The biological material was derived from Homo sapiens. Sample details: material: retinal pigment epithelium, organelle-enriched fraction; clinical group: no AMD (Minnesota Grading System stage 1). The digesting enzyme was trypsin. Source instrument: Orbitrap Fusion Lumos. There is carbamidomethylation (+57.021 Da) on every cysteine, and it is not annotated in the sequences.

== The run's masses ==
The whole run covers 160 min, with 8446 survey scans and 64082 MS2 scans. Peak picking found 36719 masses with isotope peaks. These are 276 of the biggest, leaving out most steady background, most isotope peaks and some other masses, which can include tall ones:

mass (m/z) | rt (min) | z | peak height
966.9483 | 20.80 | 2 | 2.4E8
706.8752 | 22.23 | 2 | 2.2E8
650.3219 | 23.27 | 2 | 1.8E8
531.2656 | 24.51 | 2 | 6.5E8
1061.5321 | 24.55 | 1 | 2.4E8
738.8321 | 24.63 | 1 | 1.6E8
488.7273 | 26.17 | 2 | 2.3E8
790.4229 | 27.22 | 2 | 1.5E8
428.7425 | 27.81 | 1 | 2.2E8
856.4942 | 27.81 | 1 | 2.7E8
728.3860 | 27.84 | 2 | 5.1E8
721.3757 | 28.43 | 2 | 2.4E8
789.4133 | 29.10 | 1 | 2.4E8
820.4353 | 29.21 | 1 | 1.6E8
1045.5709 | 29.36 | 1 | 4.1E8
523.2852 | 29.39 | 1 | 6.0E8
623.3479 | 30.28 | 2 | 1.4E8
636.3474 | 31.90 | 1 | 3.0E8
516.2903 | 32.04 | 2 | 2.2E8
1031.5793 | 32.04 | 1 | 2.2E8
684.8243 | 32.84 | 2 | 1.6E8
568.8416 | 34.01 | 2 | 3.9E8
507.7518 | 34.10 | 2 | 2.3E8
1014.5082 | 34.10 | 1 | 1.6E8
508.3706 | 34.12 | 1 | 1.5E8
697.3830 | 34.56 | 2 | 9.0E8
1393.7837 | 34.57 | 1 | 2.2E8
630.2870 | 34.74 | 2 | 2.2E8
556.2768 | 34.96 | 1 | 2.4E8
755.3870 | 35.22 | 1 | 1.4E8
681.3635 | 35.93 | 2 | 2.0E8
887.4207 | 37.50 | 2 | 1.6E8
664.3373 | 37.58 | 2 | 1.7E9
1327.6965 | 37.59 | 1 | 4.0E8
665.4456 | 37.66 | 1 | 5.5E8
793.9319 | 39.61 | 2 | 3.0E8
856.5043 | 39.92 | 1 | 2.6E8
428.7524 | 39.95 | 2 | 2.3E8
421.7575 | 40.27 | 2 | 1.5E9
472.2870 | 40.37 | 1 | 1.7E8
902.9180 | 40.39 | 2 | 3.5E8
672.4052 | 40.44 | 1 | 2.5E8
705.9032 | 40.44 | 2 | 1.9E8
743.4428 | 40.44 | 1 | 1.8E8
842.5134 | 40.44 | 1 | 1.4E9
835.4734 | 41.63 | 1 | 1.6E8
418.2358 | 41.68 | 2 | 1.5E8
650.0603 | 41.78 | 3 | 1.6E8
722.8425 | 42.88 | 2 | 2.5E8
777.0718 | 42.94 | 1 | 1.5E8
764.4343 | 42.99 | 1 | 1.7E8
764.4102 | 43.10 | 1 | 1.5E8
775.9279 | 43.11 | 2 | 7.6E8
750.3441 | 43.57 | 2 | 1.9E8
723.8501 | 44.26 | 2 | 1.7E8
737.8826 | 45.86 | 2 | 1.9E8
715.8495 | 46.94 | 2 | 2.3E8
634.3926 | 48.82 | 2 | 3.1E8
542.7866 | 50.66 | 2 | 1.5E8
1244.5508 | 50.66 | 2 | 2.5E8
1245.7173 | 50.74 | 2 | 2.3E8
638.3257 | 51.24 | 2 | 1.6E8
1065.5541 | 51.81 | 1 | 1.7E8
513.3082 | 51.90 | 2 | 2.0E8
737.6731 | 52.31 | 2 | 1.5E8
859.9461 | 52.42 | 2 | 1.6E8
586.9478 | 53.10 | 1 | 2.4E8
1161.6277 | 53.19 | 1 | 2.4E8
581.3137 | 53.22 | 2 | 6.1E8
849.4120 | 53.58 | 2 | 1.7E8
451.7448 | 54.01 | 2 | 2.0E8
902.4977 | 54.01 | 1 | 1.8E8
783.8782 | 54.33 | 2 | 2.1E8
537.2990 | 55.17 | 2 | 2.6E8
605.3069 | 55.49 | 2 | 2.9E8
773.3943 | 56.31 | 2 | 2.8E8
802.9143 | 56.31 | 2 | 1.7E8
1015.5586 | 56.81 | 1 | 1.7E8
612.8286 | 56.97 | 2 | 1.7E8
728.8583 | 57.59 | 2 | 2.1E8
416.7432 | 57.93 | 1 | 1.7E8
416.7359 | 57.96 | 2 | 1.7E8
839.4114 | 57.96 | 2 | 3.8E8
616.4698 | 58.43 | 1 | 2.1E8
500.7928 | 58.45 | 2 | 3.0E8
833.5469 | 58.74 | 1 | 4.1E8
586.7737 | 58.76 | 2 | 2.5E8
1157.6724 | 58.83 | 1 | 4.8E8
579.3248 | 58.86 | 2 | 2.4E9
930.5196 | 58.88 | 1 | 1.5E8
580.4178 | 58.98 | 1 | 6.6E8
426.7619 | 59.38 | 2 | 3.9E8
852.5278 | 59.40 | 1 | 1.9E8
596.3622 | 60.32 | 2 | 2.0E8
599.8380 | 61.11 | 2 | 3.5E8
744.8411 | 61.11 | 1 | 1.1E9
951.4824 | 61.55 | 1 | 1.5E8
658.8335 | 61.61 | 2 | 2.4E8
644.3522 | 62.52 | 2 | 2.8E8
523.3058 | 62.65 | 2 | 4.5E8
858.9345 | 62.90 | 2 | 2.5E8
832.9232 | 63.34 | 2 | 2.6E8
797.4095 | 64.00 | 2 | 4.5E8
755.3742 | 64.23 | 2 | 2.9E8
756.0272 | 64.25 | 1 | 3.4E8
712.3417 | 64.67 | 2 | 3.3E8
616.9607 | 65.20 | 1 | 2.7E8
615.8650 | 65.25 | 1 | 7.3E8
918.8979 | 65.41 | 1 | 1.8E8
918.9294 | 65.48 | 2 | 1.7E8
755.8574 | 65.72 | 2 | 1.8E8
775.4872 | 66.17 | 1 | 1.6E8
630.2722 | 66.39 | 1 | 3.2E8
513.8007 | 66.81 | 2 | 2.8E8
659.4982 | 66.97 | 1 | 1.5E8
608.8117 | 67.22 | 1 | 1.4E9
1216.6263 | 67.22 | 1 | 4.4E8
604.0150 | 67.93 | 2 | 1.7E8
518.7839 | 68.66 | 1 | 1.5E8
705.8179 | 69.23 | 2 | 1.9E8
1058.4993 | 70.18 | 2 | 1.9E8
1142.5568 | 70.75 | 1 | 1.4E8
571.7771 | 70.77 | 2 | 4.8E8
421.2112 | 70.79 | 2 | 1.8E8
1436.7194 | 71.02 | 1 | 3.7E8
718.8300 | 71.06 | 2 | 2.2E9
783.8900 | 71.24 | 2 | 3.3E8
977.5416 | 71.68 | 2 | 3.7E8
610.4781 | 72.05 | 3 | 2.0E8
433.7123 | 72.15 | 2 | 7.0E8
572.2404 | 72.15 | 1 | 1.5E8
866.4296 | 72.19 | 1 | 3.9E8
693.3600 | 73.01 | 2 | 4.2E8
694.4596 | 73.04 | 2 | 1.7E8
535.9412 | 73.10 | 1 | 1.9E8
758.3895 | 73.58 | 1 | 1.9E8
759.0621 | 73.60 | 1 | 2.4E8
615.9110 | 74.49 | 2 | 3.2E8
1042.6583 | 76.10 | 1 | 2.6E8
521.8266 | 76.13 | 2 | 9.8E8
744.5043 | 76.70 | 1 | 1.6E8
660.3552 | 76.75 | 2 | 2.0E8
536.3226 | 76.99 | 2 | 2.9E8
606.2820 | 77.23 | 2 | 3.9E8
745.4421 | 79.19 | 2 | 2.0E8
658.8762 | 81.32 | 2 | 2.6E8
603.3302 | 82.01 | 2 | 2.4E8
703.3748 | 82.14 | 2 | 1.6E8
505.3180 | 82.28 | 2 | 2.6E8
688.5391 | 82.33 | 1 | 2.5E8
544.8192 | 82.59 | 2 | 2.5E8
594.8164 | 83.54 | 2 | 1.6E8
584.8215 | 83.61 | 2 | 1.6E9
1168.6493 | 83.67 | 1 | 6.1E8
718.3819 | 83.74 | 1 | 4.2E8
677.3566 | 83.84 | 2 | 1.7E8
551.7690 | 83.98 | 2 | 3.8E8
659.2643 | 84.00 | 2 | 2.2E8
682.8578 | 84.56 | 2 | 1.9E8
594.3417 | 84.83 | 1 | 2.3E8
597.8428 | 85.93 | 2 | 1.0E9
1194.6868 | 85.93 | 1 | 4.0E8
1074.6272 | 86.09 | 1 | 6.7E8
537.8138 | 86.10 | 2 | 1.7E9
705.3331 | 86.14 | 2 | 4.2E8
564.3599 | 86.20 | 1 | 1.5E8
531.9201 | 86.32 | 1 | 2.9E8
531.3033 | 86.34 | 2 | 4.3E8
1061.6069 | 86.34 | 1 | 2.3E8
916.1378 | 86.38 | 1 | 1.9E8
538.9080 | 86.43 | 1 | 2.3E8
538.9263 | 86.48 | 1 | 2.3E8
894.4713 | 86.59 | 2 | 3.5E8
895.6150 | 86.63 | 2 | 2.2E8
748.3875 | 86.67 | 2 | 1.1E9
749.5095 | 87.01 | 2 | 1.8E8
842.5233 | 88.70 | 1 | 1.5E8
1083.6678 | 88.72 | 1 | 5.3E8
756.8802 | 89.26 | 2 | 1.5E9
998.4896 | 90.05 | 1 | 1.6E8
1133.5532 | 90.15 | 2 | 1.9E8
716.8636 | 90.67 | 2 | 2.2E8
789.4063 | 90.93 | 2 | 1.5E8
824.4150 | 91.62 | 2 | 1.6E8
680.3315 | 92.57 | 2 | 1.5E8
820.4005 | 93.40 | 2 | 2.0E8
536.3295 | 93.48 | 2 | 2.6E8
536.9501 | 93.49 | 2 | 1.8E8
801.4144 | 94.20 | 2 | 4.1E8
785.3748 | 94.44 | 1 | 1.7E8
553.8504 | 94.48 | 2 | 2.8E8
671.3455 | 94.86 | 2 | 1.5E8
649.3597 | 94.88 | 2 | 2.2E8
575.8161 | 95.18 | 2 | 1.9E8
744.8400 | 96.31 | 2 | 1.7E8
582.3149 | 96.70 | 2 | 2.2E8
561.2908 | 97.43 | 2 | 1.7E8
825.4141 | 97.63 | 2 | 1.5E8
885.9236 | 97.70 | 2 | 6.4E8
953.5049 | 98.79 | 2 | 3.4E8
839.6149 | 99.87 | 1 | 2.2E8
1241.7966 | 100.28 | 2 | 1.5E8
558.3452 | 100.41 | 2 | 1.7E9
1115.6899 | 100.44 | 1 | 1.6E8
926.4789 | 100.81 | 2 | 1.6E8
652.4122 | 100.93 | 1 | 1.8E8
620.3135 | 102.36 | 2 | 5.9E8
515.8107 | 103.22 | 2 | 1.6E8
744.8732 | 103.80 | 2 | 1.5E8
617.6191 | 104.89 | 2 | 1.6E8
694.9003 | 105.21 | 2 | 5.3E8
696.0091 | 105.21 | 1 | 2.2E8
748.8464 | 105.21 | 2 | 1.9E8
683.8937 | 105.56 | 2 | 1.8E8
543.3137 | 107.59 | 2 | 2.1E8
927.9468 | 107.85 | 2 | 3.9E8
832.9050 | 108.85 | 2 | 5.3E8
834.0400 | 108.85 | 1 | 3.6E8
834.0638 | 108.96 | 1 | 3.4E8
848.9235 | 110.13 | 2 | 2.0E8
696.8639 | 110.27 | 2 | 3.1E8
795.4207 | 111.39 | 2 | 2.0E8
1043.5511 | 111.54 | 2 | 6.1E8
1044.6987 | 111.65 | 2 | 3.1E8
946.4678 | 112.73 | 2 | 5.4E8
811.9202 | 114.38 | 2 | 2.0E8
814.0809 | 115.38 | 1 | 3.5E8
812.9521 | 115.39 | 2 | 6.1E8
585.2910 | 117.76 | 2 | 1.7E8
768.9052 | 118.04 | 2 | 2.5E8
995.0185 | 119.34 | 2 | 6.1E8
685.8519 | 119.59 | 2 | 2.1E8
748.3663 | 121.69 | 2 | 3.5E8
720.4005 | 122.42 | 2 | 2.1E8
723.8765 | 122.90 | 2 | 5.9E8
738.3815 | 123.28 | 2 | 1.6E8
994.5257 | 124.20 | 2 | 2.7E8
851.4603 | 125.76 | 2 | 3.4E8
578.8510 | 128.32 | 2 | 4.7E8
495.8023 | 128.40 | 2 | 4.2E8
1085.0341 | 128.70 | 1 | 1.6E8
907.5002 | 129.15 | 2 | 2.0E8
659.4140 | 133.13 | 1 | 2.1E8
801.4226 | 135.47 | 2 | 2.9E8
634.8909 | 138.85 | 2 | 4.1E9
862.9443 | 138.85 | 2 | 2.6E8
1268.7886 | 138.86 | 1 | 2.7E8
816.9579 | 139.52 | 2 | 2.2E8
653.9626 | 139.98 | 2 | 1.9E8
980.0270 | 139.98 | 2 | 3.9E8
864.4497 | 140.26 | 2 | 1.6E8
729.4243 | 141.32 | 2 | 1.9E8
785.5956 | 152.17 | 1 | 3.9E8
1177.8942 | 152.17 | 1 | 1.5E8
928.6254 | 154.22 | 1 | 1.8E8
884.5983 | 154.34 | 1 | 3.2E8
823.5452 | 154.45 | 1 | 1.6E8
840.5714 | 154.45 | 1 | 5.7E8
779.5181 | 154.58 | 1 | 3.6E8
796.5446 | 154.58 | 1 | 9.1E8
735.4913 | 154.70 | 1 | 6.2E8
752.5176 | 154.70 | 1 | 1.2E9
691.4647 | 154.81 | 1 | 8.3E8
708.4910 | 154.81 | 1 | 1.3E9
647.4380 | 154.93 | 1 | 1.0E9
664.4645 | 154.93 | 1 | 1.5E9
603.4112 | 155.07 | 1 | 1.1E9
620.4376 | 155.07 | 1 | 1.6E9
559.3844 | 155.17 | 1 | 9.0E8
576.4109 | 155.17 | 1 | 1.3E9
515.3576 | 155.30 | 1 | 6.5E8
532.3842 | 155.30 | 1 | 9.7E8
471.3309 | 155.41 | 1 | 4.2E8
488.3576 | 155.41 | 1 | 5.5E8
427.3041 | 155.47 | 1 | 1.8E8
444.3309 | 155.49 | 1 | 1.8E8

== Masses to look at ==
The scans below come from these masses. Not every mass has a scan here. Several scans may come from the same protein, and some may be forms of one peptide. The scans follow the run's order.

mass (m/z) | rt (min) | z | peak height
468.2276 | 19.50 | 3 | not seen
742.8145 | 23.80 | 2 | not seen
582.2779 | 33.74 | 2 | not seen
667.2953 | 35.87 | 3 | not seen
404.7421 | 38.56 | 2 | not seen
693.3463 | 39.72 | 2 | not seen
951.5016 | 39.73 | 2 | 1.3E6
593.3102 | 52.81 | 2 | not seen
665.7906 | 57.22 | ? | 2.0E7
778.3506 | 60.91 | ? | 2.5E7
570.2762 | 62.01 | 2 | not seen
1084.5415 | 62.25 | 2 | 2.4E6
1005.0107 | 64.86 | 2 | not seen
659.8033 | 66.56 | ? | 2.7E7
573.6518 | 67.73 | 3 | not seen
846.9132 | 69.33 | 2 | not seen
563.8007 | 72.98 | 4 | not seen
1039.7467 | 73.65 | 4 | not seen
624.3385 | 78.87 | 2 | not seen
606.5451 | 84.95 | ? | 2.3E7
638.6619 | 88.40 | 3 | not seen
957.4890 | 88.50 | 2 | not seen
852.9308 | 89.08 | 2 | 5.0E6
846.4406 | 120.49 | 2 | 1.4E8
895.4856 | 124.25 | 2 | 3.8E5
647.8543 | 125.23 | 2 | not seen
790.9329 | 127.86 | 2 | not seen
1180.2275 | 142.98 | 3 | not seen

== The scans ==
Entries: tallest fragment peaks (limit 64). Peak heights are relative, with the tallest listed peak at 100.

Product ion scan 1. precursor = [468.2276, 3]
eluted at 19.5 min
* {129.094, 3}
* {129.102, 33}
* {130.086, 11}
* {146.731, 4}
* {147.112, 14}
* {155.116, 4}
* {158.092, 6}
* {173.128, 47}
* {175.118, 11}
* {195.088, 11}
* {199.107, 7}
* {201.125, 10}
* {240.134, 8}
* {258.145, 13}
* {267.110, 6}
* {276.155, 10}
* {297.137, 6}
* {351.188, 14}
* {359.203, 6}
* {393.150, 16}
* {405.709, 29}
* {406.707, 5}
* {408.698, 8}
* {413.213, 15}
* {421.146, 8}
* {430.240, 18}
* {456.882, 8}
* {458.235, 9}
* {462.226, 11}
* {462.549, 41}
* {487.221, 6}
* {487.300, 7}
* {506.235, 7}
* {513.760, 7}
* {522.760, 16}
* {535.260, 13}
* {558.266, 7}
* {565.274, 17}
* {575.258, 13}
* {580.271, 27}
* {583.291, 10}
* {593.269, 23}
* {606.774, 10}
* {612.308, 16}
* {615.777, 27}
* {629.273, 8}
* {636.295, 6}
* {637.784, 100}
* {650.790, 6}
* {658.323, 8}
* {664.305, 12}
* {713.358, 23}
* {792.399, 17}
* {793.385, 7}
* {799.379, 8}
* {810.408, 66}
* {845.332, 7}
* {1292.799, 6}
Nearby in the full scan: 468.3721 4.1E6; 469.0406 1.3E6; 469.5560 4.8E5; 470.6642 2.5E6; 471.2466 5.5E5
Peak assignments:
147.112 → y1 +K
276.155 → y2 +E
413.213 → y3 +H
612.308 → y5 +AQ
713.358 → y6 +T
810.408 → y7 +P
405.709 → y7++
558.266 → y10++ +E[-18.0106]GH
658.323 → y12++ +LS
201.125 → b2 +SL
593.269 → b6
297.137 → b6++
129.102 → y1-H2O
130.086 → y1-NH3
258.145 → y2-H2O
792.399 → y7-H2O
793.385 → y7-NH3
575.258 → b6-H2O
487.221 → b10-NH3++
173.128 → a2
565.274 → a6
462.226 → precursor-H2O+++
462.549 → precursor-NH3+++
195.088 → int(GH)
199.107 → int(PT)
267.110 → int(HE)
393.150 → int(SE[-18.0106]GH)
535.260 → int(PTAQH)
664.305 → int(PTAQHE)
Putative peptide: SLSE[-18.0106]GHPTAQHEK
Reliability: likely
Next best: SLS[-18.0106]EGHPTAQHEK (unlikely)
The doubt is over which residue is modified.

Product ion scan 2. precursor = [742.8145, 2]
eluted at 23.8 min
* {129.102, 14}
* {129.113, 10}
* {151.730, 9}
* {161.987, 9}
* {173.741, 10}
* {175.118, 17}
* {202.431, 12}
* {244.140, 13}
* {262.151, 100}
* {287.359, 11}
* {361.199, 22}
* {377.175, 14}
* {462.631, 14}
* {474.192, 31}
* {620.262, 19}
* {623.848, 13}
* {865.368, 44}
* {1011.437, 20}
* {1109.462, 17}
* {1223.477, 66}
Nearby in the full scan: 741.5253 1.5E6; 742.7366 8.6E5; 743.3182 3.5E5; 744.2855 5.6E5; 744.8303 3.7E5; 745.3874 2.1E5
Peak assignments:
175.118 → y1 +R
262.151 → y2 +S
377.175 → y3 +D
620.262 → y5 +QD
1011.437 → y8 +LYD
244.140 → b2 +SR
474.192 → b4 +DD
865.368 → b7 +LYD
1223.477 → b10 +QDD
129.113 → immonium R
Putative peptide: SRDDLYDQDDSR
Reliability: confident
Next best: -

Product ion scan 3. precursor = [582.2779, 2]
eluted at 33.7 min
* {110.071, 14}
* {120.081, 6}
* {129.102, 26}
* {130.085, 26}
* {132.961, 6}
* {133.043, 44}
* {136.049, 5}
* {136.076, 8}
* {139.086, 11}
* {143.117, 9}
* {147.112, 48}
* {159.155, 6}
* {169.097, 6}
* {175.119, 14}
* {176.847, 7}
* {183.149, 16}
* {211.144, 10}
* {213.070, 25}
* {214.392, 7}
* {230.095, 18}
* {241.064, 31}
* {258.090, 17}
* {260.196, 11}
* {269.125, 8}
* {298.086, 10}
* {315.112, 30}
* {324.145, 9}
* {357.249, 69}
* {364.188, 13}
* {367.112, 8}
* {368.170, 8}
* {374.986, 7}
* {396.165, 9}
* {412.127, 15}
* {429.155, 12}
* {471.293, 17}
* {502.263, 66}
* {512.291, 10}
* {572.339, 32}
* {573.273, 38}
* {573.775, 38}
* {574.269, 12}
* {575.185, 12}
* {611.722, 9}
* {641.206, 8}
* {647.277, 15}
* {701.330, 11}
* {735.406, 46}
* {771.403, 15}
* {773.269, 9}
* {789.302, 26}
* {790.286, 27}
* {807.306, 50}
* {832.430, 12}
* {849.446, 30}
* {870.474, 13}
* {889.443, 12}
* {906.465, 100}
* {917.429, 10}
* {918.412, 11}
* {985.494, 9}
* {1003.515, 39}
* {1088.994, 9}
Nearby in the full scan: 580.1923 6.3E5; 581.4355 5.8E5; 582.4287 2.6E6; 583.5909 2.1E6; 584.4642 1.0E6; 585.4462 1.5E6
Peak assignments:
147.112 → y1 +K
260.196 → y2 +L
357.249 → y3 +P
471.293 → y4 +N
572.339 → y5 +T
735.406 → y6 +Y
849.446 → y7 +N
906.465 → y8 +G
1003.515 → y9 +P
502.263 → y9++
258.090 → b2 +CP
315.112 → b3 +G
429.155 → b4 +N
807.306 → b7 +YTN
129.102 → y1-H2O
130.085 → y1-NH3
889.443 → y8-NH3
412.127 → b4-NH3
575.185 → b5-NH3
789.302 → b7-H2O
790.286 → b7-NH3
133.043 → a1
230.095 → a2
573.273 → precursor-H2O++
183.149 → int(PL-CO)
211.144 → int(PL)
269.125 → int(PGN)
647.277 → int(PGNYTN)
136.076 → immonium Y
573.775 → precursor-H2O++ isotope
Putative peptide: CPGNYTNPLK
Reliability: confident
Next best: -

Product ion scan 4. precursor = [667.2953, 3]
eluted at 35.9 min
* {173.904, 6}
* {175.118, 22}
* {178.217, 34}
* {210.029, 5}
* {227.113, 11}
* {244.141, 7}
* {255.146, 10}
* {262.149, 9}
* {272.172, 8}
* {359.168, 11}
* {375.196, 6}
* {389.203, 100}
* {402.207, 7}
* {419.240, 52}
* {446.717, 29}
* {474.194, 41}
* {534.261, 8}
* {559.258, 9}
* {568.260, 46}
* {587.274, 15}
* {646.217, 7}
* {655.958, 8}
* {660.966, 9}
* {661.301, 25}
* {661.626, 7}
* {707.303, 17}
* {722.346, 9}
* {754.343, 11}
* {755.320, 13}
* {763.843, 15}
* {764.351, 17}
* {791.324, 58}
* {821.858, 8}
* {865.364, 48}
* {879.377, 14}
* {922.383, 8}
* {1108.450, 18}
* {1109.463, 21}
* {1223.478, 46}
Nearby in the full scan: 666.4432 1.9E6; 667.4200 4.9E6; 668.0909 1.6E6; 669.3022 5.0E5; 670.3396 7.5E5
Against scan 2, the neutral mass is about 515.25 Da heavier. Recurring here: that scan's b2, b4, b7, b10 and y1.
Peak assignments:
175.118 → y1 +R
272.172 → y2 +P
419.240 → y3 +F
534.261 → y4 +D
389.203 → y6++ +SR
446.717 → y7++ +D
568.260 → y9++ +QD
707.303 → y11++ +YD
763.843 → y12++ +L
244.141 → b2 +SR
359.168 → b3 +D
474.194 → b4 +D
587.274 → b5 +L
865.364 → b7 +YD
1108.450 → b9 +QD
1223.478 → b10 +D
791.324 → b13++ +SRD
255.146 → y2-NH3
402.207 → y3-NH3
559.258 → y9-H2O++
227.113 → b2-NH3
661.626 → precursor-NH3+++
764.351 → y12++ isotope
Putative peptide: SRDDLYDQDDSRDFPR
Reliability: confident
Next best: -

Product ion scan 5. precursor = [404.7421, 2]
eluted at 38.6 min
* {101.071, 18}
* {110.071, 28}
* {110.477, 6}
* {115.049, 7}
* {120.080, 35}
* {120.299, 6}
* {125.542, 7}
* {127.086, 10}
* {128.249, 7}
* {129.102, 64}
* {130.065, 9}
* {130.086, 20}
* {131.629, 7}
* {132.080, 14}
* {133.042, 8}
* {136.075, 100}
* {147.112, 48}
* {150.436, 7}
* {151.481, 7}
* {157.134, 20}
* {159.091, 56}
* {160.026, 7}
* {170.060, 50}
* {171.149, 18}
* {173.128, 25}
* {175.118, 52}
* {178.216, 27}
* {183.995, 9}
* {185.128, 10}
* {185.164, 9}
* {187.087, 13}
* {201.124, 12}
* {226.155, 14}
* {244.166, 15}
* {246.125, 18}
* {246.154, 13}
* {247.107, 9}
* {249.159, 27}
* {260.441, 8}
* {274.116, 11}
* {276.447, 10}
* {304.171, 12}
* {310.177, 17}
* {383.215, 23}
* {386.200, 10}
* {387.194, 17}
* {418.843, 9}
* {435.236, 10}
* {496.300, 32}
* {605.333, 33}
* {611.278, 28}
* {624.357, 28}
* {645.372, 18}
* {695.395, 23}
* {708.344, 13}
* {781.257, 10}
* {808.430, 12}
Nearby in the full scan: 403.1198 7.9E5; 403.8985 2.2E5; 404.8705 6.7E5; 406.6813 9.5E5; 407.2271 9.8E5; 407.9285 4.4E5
Peak assignments:
175.118 → y1 +R
246.154 → y2 +A
383.215 → y3 +H
496.300 → y4 +I
624.357 → y5 +Q
695.395 → y6 +A
185.128 → b2 +LA
304.171 → y5-NH3++
157.134 → a2
101.071 → immonium Q
110.071 → immonium H
Putative peptide: LAQIHAR
Reliability: confident
Next best: -

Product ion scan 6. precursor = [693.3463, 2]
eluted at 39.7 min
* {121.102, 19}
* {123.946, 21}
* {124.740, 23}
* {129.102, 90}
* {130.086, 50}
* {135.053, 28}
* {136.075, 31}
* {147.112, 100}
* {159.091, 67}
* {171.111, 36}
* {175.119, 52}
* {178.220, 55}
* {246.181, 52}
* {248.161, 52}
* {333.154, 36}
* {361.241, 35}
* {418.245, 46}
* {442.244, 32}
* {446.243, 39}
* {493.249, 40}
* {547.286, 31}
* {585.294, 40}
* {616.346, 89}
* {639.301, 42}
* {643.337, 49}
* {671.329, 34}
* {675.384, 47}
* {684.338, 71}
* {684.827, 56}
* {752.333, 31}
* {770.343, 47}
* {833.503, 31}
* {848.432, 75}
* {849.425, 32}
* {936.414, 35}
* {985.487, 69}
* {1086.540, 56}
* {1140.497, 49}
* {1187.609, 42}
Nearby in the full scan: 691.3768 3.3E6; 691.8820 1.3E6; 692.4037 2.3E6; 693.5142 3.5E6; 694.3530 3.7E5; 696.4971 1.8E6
Peak assignments:
147.112 → y1 +K
246.181 → y2 +V
616.346 → y5 +PSW
848.432 → y7 +TM
985.487 → y8 +H
493.249 → y8++
1086.540 → y9 +T
639.301 → b6
770.343 → b7 +M
1140.497 → b10 +PSW
129.102 → y1-H2O
130.086 → y1-NH3
585.294 → y10-H2O++
752.333 → b7-H2O
936.414 → b9-H2O
171.111 → a2
684.338 → precursor-H2O++
684.827 → precursor-NH3++
159.091 → immonium W
Putative peptide: TPTTHTMPSWVK
Reliability: confident
Next best: -

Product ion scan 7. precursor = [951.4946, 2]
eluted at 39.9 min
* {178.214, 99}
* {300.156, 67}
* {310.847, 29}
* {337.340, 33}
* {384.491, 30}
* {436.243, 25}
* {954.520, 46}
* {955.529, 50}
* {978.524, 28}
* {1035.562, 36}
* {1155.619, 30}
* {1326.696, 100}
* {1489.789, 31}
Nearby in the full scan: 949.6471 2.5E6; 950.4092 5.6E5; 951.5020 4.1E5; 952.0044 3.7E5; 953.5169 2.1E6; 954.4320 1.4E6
Peak assignments:
978.524 → y9
1035.562 → y10 +G
1326.696 → y13 +PGH
300.156 → b3 +ADI
Putative peptide: ADIIYPGHGPVIHNAEAK
Reliability: possible
Next best: -

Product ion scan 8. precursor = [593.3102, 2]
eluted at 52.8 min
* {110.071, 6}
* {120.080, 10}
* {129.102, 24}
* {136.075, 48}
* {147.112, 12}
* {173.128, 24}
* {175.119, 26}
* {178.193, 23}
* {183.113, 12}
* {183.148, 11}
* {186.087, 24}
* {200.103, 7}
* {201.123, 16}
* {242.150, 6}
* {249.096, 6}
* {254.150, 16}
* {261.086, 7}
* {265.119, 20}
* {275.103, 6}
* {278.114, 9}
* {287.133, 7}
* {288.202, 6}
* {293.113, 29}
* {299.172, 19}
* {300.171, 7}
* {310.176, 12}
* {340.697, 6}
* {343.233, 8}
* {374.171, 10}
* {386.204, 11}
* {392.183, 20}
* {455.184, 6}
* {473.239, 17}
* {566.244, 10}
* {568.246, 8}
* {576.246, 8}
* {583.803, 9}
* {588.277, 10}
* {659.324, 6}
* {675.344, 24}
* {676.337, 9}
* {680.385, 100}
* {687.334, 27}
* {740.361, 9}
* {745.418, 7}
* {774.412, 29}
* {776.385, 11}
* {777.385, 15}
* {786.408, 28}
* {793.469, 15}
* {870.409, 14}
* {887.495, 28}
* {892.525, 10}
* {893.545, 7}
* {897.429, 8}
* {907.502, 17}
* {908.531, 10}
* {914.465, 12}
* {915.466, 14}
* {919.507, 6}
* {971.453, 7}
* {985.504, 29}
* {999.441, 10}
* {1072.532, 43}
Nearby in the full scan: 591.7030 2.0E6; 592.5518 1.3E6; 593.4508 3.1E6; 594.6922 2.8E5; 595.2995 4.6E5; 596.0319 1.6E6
Peak assignments:
147.112 → y1 +K
310.176 → y2 +Y
473.239 → y3 +Y
588.277 → y4 +D
687.334 → y5 +V
786.408 → y6 +V
914.465 → y7 +Q
985.504 → y8 +A
1072.532 → y9 +S
201.123 → b2 +IS
129.102 → y1-H2O
897.429 → y7-NH3
183.113 → b2-H2O
254.150 → b3-H2O
173.128 → a2
287.133 → int(SAQ)
386.204 → int(SAQV)
136.075 → immonium Y
Putative peptide: ISAQVVDYYK
Reliability: confident
Next best: -
Likely also present: ANILVSGNEIR/2 at m/z 593.33, with y1 175.119, b2 186.087, y2 288.202, b3 299.172, y6 675.344, y7 774.412, y8 887.495

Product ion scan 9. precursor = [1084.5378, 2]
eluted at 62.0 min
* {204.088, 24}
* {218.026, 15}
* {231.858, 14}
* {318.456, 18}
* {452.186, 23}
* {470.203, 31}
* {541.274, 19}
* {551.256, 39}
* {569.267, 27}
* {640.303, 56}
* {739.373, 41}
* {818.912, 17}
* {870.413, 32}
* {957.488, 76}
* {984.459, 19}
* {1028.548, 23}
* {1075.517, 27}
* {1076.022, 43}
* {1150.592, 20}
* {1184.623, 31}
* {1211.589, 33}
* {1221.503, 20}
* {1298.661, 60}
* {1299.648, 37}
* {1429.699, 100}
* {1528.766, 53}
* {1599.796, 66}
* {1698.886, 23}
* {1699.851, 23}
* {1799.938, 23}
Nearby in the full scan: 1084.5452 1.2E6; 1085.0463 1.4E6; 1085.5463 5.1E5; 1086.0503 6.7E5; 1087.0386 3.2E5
Peak assignments:
957.488 → y10
1028.548 → y11 +A
1184.623 → y13 +VG
1298.661 → y14 +N
1429.699 → y15 +M
1528.766 → y16 +V
1599.796 → y17 +A
1698.886 → y18 +V
1799.938 → y19 +T
470.203 → b5
569.267 → b6 +V
640.303 → b7 +A
739.373 → b8 +V
870.413 → b9 +M
984.459 → b10 +N
1211.589 → b13 +VGA
452.186 → b5-H2O
551.256 → b6-H2O
541.274 → a6
1075.517 → precursor-H2O++
1076.022 → precursor-NH3++
Putative peptide: SGSHTVAVMNVGAPAAGMNAAVR
Reliability: probable
Next best: -

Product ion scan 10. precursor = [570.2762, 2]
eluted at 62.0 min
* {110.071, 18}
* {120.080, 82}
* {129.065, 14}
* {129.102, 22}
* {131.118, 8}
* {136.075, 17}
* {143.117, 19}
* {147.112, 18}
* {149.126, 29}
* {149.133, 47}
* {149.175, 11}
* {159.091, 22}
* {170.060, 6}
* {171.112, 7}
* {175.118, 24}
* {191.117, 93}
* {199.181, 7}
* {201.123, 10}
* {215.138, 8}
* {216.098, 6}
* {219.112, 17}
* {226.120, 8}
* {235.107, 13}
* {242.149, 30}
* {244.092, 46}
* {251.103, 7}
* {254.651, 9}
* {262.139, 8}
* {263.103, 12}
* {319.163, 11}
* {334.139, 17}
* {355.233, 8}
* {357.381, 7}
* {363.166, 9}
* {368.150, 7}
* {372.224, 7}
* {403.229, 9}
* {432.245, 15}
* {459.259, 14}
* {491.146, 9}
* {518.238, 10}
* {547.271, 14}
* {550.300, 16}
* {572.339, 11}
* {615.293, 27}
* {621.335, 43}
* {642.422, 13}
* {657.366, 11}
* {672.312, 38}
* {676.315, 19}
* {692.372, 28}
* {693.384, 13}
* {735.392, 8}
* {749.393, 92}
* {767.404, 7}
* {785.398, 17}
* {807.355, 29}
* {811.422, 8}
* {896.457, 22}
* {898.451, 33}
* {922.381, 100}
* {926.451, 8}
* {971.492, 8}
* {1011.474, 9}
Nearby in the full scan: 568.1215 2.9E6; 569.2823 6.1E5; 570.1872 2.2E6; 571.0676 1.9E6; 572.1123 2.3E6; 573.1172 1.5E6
Peak assignments:
175.118 → y1 +R
403.229 → y3 +VE
550.300 → y4 +F
621.335 → y5 +A
692.372 → y6 +A
749.393 → y7 +G
896.457 → y8 +F
129.065 → b2 +AG
244.092 → b3 +D
216.098 → a3
120.080 → immonium F
Putative peptide: AGDFGAAFVER
Reliability: confident
Next best: -
Likely also present: GALLLGPPGCGK/2 at m/z 570.31, with y1 147.112, b3 242.149, b4 355.233, y5 518.238, y6 615.293, y7 672.312, y8 785.398

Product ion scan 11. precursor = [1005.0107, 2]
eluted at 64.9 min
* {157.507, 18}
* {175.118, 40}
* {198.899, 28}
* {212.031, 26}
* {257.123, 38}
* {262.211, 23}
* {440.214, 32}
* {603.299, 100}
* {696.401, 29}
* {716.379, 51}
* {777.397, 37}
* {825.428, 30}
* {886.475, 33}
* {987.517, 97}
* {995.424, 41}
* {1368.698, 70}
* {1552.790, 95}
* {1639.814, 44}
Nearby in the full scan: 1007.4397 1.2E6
Peak assignments:
603.299 → y5
716.379 → y6 +L
886.475 → y8 +GI
1368.698 → y13
1552.790 → y15 +PS
1639.814 → y16 +S
257.123 → b2 +QQ
440.214 → b4-NH3
777.397 → b8-H2O
Putative peptide: QQLSPSPGQEAGILPETEK
Reliability: probable
Next best: -

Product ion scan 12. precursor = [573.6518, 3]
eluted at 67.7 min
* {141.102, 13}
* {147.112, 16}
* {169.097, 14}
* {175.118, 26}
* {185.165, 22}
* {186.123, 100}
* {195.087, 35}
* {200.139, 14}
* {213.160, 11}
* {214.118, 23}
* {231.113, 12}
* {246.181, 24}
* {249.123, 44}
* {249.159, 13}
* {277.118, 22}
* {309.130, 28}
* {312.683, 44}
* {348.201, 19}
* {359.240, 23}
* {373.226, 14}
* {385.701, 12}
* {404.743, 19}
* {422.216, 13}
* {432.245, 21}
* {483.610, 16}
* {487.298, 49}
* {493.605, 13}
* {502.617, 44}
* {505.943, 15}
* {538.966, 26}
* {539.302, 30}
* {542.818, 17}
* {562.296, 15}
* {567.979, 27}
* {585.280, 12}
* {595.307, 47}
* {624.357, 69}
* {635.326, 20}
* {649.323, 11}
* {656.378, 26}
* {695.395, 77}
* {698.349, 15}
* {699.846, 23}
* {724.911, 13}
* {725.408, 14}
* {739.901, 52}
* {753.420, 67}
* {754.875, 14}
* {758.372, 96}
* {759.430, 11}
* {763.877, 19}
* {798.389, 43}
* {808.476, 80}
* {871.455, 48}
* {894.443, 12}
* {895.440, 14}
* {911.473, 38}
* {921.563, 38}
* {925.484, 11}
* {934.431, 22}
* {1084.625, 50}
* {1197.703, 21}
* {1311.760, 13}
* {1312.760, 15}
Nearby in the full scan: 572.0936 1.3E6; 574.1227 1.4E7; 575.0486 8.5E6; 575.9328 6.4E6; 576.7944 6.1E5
Peak assignments:
175.118 → y1 +R
359.240 → y3 +LA
487.298 → y4 +Q
624.357 → y5 +H
312.683 → y5++
695.395 → y6 +A
348.201 → y6++
808.476 → y7 +L
404.743 → y7++
921.563 → y8 +I
1084.625 → y9 +Y
542.818 → y9++
1197.703 → y10 +I
1311.760 → y11 +N
656.378 → y11++
724.911 → y12++ +H
483.610 → y12+++
753.420 → y13++ +G
502.617 → y13+++
214.118 → b2 +NV
635.326 → b6
798.389 → b7 +Y
911.473 → b8 +I
894.443 → b8-NH3
186.123 → a2
567.979 → precursor-NH3+++
195.087 → int(GH)
309.130 → int(GHN)
422.216 → int(GHNI)
725.408 → y12++ isotope
895.440 → b8-NH3 isotope
1312.760 → y11 isotope
Putative peptide: NVGHNIYILAHQLAR
Reliability: confident
Next best: -

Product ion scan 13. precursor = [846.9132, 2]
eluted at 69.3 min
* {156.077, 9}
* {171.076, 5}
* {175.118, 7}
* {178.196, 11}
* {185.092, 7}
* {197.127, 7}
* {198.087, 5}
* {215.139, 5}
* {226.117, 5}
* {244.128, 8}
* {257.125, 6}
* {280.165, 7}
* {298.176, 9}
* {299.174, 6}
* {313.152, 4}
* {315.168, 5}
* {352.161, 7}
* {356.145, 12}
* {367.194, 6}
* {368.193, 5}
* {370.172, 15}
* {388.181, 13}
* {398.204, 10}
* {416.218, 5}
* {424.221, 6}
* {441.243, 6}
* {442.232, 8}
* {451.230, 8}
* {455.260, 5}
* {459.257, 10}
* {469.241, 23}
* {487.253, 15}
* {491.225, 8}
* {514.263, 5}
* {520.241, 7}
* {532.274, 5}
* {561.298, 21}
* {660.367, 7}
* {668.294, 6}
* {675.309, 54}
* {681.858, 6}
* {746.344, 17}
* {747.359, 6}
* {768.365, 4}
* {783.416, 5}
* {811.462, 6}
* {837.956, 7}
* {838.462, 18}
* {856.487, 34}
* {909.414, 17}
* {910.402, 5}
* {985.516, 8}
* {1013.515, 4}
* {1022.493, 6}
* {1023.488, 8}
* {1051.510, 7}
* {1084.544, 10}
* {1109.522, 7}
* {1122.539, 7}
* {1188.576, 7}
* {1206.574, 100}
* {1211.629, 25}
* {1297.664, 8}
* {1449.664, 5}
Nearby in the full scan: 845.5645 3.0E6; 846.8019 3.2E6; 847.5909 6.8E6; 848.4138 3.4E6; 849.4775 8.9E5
Peak assignments:
156.077 → y1 +H
491.225 → y4 +TYA
675.309 → y6 +PS
746.344 → y7 +A
909.414 → y8 +Y
1022.493 → y9 +I
1109.522 → y10 +S
1206.574 → y11 +P
244.128 → b3 +AAT
388.181 → b5 +SG
487.253 → b6 +V
1188.576 → y11-H2O
226.117 → b3-H2O
313.152 → b4-H2O
370.172 → b5-H2O
469.241 → b6-H2O
459.257 → a6
185.092 → int(PS)
197.127 → int(VP)
280.165 → int(PSI-H2O)
298.176 → int(PSI)
520.241 → int(PSTYA)
532.274 → int(PSIYA)
1023.488 → y9 isotope
Putative peptide: AATSGVPSIYAPSTYAH
Reliability: confident
Next best: -

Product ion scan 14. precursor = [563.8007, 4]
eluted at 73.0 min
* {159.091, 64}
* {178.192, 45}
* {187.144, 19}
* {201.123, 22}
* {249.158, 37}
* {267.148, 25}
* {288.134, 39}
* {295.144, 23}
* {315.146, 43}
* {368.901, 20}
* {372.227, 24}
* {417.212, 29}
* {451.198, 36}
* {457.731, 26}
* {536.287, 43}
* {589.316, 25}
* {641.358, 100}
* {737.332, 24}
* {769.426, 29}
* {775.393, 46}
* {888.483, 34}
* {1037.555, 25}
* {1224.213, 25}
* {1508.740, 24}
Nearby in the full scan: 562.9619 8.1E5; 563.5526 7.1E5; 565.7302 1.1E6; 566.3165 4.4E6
Peak assignments:
775.393 → y8
888.483 → y9 +L
201.123 → b2 +LS
641.358 → b6
Putative peptide: LSVLNNSHTHFILADNGTLGK at M+1
Reliability: possible
Next best: -

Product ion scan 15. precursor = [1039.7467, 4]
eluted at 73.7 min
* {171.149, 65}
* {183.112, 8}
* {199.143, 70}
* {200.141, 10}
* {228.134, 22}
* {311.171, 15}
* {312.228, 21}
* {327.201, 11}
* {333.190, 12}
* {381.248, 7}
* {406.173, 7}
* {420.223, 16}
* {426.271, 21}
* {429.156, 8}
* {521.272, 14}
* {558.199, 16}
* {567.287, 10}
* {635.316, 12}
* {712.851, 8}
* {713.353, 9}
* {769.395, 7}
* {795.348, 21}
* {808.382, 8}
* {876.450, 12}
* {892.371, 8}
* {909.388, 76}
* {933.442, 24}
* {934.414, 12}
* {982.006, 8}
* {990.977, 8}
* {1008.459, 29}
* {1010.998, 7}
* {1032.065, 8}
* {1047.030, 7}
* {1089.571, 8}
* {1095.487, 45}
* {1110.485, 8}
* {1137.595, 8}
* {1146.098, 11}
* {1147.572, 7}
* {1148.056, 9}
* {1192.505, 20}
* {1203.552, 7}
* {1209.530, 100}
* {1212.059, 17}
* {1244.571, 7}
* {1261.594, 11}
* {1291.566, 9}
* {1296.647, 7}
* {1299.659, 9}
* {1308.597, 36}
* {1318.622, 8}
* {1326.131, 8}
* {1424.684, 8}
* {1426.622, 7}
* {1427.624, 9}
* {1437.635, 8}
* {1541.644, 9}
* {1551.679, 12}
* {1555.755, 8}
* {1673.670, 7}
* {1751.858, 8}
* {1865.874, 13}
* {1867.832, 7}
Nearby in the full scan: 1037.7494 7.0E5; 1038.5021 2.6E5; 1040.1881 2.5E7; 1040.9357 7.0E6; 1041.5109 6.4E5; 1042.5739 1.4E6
Peak assignments:
333.190 → y2 +WK
420.223 → y3 +S
521.272 → y4 +T
635.316 → y5 +N
795.348 → y6 +C
909.388 → y7 +N
1008.459 → y8 +V
1095.487 → y9 +S
1209.530 → y10 +N
1308.597 → y11 +V
1437.635 → y12 +E
1551.679 → y13 +N
1865.874 → y34++
199.143 → b2 +VV
312.228 → b3 +L
426.271 → b4 +N
1146.098 → b22++
1424.684 → b27++
892.371 → y7-NH3
1192.505 → y10-NH3
1291.566 → y11-NH3
1137.595 → b22-NH3++
171.149 → a2
200.141 → int(LN-CO)
228.134 → int(LN)
311.171 → int(NPV)
327.201 → int(VLN)
429.156 → int(NPGC)
558.199 → int(PGCNE)
567.287 → int(PVNAGQ)
Putative peptide: VVLNPVNAGQPLHASSHQLVDNPGCNEVNSVNCNTSWK
Reliability: probable
Next best: -

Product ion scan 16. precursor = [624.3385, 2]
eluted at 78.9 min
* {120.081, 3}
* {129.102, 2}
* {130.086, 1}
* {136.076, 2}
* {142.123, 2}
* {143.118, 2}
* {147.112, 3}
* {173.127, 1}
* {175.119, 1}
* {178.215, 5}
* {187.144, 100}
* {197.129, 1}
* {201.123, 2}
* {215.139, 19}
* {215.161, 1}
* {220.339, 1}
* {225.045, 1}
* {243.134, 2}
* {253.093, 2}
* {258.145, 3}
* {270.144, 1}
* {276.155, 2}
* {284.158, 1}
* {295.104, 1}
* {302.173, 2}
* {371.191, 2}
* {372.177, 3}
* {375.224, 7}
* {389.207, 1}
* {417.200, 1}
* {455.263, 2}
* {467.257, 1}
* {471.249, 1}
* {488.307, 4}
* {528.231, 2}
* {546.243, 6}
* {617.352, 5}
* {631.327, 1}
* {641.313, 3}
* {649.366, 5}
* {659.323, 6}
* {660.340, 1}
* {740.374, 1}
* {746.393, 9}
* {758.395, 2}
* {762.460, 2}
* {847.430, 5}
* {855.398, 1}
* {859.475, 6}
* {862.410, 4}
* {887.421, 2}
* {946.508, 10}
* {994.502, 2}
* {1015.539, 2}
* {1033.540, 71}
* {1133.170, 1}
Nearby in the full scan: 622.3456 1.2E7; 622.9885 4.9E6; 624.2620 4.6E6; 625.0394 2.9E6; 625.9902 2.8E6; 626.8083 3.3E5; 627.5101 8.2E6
Peak assignments:
147.112 → y1 +K
276.155 → y2 +E
375.224 → y3 +V
488.307 → y4 +I
617.352 → y5 +E
746.393 → y6 +E
859.475 → y7 +L
946.508 → y8 +S
1033.540 → y9 +S
215.139 → b2 +TI
302.173 → b3 +S
631.327 → b6 +SLE
129.102 → y1-H2O
130.086 → y1-NH3
258.145 → y2-H2O
1015.539 → y9-H2O
197.129 → b2-H2O
284.158 → b3-H2O
371.191 → b4-H2O
187.144 → a2
173.127 → int(IS-CO)
201.123 → int(IS)
243.134 → int(LE)
372.177 → int(LEE)
417.200 → int(SSLE)
Putative peptide: TISSLEEIVEK
Reliability: confident
Next best: -

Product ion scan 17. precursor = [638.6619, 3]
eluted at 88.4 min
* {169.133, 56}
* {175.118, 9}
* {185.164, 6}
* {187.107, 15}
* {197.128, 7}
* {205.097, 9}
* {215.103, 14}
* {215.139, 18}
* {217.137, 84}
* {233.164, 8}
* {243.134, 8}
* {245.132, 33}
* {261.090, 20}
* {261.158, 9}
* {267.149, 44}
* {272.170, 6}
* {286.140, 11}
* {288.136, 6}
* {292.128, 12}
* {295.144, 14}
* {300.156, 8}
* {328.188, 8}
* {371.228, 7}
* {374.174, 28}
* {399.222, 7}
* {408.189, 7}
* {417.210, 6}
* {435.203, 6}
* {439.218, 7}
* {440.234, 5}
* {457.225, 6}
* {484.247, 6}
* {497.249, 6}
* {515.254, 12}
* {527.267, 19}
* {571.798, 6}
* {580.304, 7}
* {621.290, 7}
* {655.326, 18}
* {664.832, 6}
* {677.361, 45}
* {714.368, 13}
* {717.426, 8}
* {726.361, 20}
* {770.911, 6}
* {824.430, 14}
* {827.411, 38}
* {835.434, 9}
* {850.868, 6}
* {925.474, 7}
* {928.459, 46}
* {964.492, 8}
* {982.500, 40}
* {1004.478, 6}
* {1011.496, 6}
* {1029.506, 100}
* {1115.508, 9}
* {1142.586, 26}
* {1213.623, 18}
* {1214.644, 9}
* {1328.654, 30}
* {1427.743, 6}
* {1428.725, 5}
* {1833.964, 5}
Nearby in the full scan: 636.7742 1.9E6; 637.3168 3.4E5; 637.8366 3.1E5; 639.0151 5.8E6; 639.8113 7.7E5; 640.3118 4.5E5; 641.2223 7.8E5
Peak assignments:
175.118 → y1 +R
440.234 → y3 +HQ
527.267 → y4 +S
655.326 → y5 +Q
726.361 → y6 +A
827.411 → y7 +T
928.459 → y8 +T
1029.506 → y9 +T
515.254 → y9++
1142.586 → y10 +I
571.798 → y10++
1213.623 → y11 +A
1328.654 → y12 +D
664.832 → y12++
714.368 → y13++ +V
770.911 → y14++ +I
835.434 → y15++ +E
245.132 → b2 +IM
374.174 → b3 +E
1011.496 → y9-H2O
217.137 → a2
187.107 → int(VD-CO)
197.128 → int(IT-H2O)
215.103 → int(VD)
215.139 → int(IT)
243.134 → int(EI)
261.090 → int(ME)
286.140 → int(VDA)
300.156 → int(DAI)
328.188 → int(IVD)
399.222 → int(IVDA)
457.225 → int(EIVD)
Putative peptide: IMEIVDAITTTAQSHQR
Reliability: probable
Next best: -
Likely also present: FFGTFPGNYVK/2 at m/z 638.82, with b2 295.144, y5 580.304, y6 677.361, y7 824.430, y8 925.474, y9 982.500

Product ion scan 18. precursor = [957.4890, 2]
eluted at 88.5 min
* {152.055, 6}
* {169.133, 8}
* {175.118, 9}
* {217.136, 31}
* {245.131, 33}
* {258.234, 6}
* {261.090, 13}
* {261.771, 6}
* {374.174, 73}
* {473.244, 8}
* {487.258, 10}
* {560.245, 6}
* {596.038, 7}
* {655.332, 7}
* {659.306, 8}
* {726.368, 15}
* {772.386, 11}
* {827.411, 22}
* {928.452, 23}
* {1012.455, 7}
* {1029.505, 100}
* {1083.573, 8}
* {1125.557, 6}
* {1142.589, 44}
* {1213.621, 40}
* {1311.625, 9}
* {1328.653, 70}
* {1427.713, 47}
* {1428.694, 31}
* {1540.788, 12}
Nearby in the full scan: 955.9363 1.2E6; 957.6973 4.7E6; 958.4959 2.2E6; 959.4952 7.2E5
Same neutral mass as scan 17, at another charge and at about the same time. Shared peaks include scan 17's y5, y6, y7, y8, y9, y10, y11 and y12.
Peak assignments:
175.118 → y1 +R
655.332 → y5
726.368 → y6 +A
827.411 → y7 +T
928.452 → y8 +T
1029.505 → y9 +T
1142.589 → y10 +I
1213.621 → y11 +A
1328.653 → y12 +D
1427.713 → y13 +V
1540.788 → y14 +I
245.131 → b2 +IM
374.174 → b3 +E
487.258 → b4 +I
772.386 → b7 +VDA
1125.557 → y10-NH3
1311.625 → y12-NH3
217.136 → a2
261.090 → int(ME)
473.244 → int(MEIV)
Putative peptide: IMEIVDAITTTAQSHQR
Reliability: probable
Next best: -

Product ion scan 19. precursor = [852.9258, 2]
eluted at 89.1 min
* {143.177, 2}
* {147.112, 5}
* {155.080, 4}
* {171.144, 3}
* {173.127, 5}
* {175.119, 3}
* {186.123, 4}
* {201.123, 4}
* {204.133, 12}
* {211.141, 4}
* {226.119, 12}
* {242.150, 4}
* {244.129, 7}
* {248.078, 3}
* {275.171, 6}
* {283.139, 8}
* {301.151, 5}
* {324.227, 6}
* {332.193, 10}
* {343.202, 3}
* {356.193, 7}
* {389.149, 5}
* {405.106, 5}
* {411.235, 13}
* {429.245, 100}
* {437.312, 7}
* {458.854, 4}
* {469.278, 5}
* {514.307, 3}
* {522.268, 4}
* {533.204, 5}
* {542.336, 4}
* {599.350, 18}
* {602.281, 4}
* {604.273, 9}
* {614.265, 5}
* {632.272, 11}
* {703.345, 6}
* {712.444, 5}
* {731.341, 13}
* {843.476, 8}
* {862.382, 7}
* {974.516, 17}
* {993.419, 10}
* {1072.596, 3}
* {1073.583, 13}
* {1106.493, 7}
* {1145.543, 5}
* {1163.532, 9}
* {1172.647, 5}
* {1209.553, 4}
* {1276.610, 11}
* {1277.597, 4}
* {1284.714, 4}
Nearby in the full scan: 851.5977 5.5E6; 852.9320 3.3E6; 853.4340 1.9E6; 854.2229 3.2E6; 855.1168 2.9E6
Peak assignments:
147.112 → y1 +K
204.133 → y2 +G
275.171 → y3 +A
332.193 → y4 +G
429.245 → y5 +P
542.336 → y6 +L
599.350 → y7 +G
712.444 → y8 +I
843.476 → y9 +M
974.516 → y10 +M
1073.583 → y11 +V
1172.647 → y12 +V
244.129 → b2 +KD
533.204 → b4 +CE
632.272 → b5 +V
731.341 → b6 +V
862.382 → b7 +M
993.419 → b8 +M
1106.493 → b9 +I
1163.532 → b10 +G
1276.610 → b11 +L
186.123 → y2-H2O
226.119 → b2-H2O
614.265 → b5-H2O
604.273 → a5
703.345 → a6
155.080 → int(PG)
283.139 → int(PGAG)
389.149 → int(CEV)
405.106 → int(DCE)
Putative peptide: KDCEVVMMIGLPGAGK
Reliability: confident
Next best: -

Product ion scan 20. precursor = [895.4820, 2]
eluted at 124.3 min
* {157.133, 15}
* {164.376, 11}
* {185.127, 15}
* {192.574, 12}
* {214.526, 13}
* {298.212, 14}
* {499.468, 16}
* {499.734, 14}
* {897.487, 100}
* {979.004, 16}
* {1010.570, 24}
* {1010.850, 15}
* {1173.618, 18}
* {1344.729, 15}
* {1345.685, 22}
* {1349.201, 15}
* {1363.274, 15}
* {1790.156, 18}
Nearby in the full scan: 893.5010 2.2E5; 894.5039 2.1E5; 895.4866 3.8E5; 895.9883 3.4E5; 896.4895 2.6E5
Peak assignments:
897.487 → y8
1010.570 → y9 +L
1345.685 → y12 +GDY
185.127 → b2 +AL
298.212 → b3 +L
157.133 → a2
Putative peptide: ALLFGDYLPQNIQAAR
Reliability: probable
Next best: -

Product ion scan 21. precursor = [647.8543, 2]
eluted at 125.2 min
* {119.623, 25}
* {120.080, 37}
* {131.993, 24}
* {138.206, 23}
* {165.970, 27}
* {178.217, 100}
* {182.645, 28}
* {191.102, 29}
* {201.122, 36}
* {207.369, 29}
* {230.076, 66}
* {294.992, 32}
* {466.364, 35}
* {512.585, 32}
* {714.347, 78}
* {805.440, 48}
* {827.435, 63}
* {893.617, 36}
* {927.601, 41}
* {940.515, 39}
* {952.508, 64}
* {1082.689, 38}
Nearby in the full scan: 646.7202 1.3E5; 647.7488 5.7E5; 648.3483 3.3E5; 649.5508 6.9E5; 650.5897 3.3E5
Peak assignments:
714.347 → y6
827.435 → y7 +I
940.515 → y8 +L
201.122 → b2 +LS
120.080 → immonium F
Putative peptide: LSGPLISDFFAK
Reliability: probable
Next best: -

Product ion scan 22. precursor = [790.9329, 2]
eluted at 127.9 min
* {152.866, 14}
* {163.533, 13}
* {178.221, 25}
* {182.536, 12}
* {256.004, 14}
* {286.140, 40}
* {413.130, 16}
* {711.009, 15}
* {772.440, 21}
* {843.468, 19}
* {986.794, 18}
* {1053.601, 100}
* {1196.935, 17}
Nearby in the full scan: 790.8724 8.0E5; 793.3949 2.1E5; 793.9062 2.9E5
Peak assignments:
772.440 → y7
843.468 → y8 +A
1053.601 → y10 +PL
286.140 → b3 +DLG
Putative peptide: DLGLEPLALAEQGVR
Reliability: probable
Next best: -

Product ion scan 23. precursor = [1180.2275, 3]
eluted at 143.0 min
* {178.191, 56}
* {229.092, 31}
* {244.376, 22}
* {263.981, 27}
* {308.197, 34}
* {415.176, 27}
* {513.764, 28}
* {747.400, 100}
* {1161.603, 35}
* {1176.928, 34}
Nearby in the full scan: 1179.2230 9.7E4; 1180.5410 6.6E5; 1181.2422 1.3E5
Peak assignments:
747.400 → y6
1161.603 → y10
229.092 → b2 +NN
415.176 → b3 +W
308.197 → int(PPL)
Putative peptide: NNWPPLPSNFPVGPCFYQDFSVDIPVEFQK
Reliability: possible
Next best: -

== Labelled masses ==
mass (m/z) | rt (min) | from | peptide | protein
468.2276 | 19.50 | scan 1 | SLSE[-18.0106]GHPTAQHEK (site uncertain) | ACADVL
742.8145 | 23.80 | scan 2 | SRDDLYDQDDSR | LSR
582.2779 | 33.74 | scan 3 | CPGNYTNPLK | TMEM192
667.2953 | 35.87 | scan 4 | SRDDLYDQDDSRDFPR | LSR
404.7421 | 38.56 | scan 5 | LAQIHAR | DTNA (or a close relative)
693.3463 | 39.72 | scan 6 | TPTTHTMPSWVK | CHRNA3
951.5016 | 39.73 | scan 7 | ADIIYPGHGPVIHNAEAK (uncertain) | LACTB2, if the peptide is right
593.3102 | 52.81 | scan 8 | ISAQVVDYYK | PTPN23
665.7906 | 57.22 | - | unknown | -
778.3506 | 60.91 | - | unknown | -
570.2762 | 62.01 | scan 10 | AGDFGAAFVER | OPLAH
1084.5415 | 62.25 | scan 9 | SGSHTVAVMNVGAPAAGMNAAVR | PFKM
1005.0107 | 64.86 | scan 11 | QQLSPSPGQEAGILPETEK | CPEB4
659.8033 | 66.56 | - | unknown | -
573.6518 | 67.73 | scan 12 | NVGHNIYILAHQLAR | ITPR1
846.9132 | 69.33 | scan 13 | AATSGVPSIYAPSTYAH | LSR
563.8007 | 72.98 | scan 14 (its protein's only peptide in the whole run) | LSVLNNSHTHFILADNGTLGK at M+1 (uncertain) | TRPM1, if the peptide is right (rests on one peptide)
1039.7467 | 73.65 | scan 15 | VVLNPVNAGQPLHASSHQLVDNPGCNEVNSVNCNTSWK | ITPR1
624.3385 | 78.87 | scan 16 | TISSLEEIVEK | TMEM192
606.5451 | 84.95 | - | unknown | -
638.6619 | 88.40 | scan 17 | IMEIVDAITTTAQSHQR | PFKM
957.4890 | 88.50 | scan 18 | IMEIVDAITTTAQSHQR | PFKM
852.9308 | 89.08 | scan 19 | KDCEVVMMIGLPGAGK | HNRNPU
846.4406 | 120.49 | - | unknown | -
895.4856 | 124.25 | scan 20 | ALLFGDYLPQNIQAAR | SEL1L
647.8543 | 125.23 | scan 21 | LSGPLISDFFAK | CDKN1C
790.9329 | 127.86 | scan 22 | DLGLEPLALAEQGVR | PCDHGA2
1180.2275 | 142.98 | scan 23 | NNWPPLPSNFPVGPCFYQDFSVDIPVEFQK (uncertain) | SCAMP1, if the peptide is right

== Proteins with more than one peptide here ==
- Scans 2, 4 and 13: 3 peptides of Lipolysis-stimulated lipoprotein receptor (LSR, Q86X29). These scans cover residues 314-330 and 530-545 of its 649 residues.
- Scans 3 and 16: 2 peptides of Transmembrane protein 192 (TMEM192, Q8IY95). These scans cover residues 82-91 and 227-237 of its 271 residues.
- Scans 9, 17 and 18: 2 peptides of ATP-dependent 6-phosphofructokinase, muscle type (PFKM, P08237). These scans cover residues 185-201 and 398-420 of its 780 residues.
- Scans 12 and 15: 2 peptides of Inositol 1,4,5-trisphosphate-gated calcium channel ITPR1 (ITPR1, Q14643). These scans cover residues 182-219 and 2159-2173 of its 2758 residues.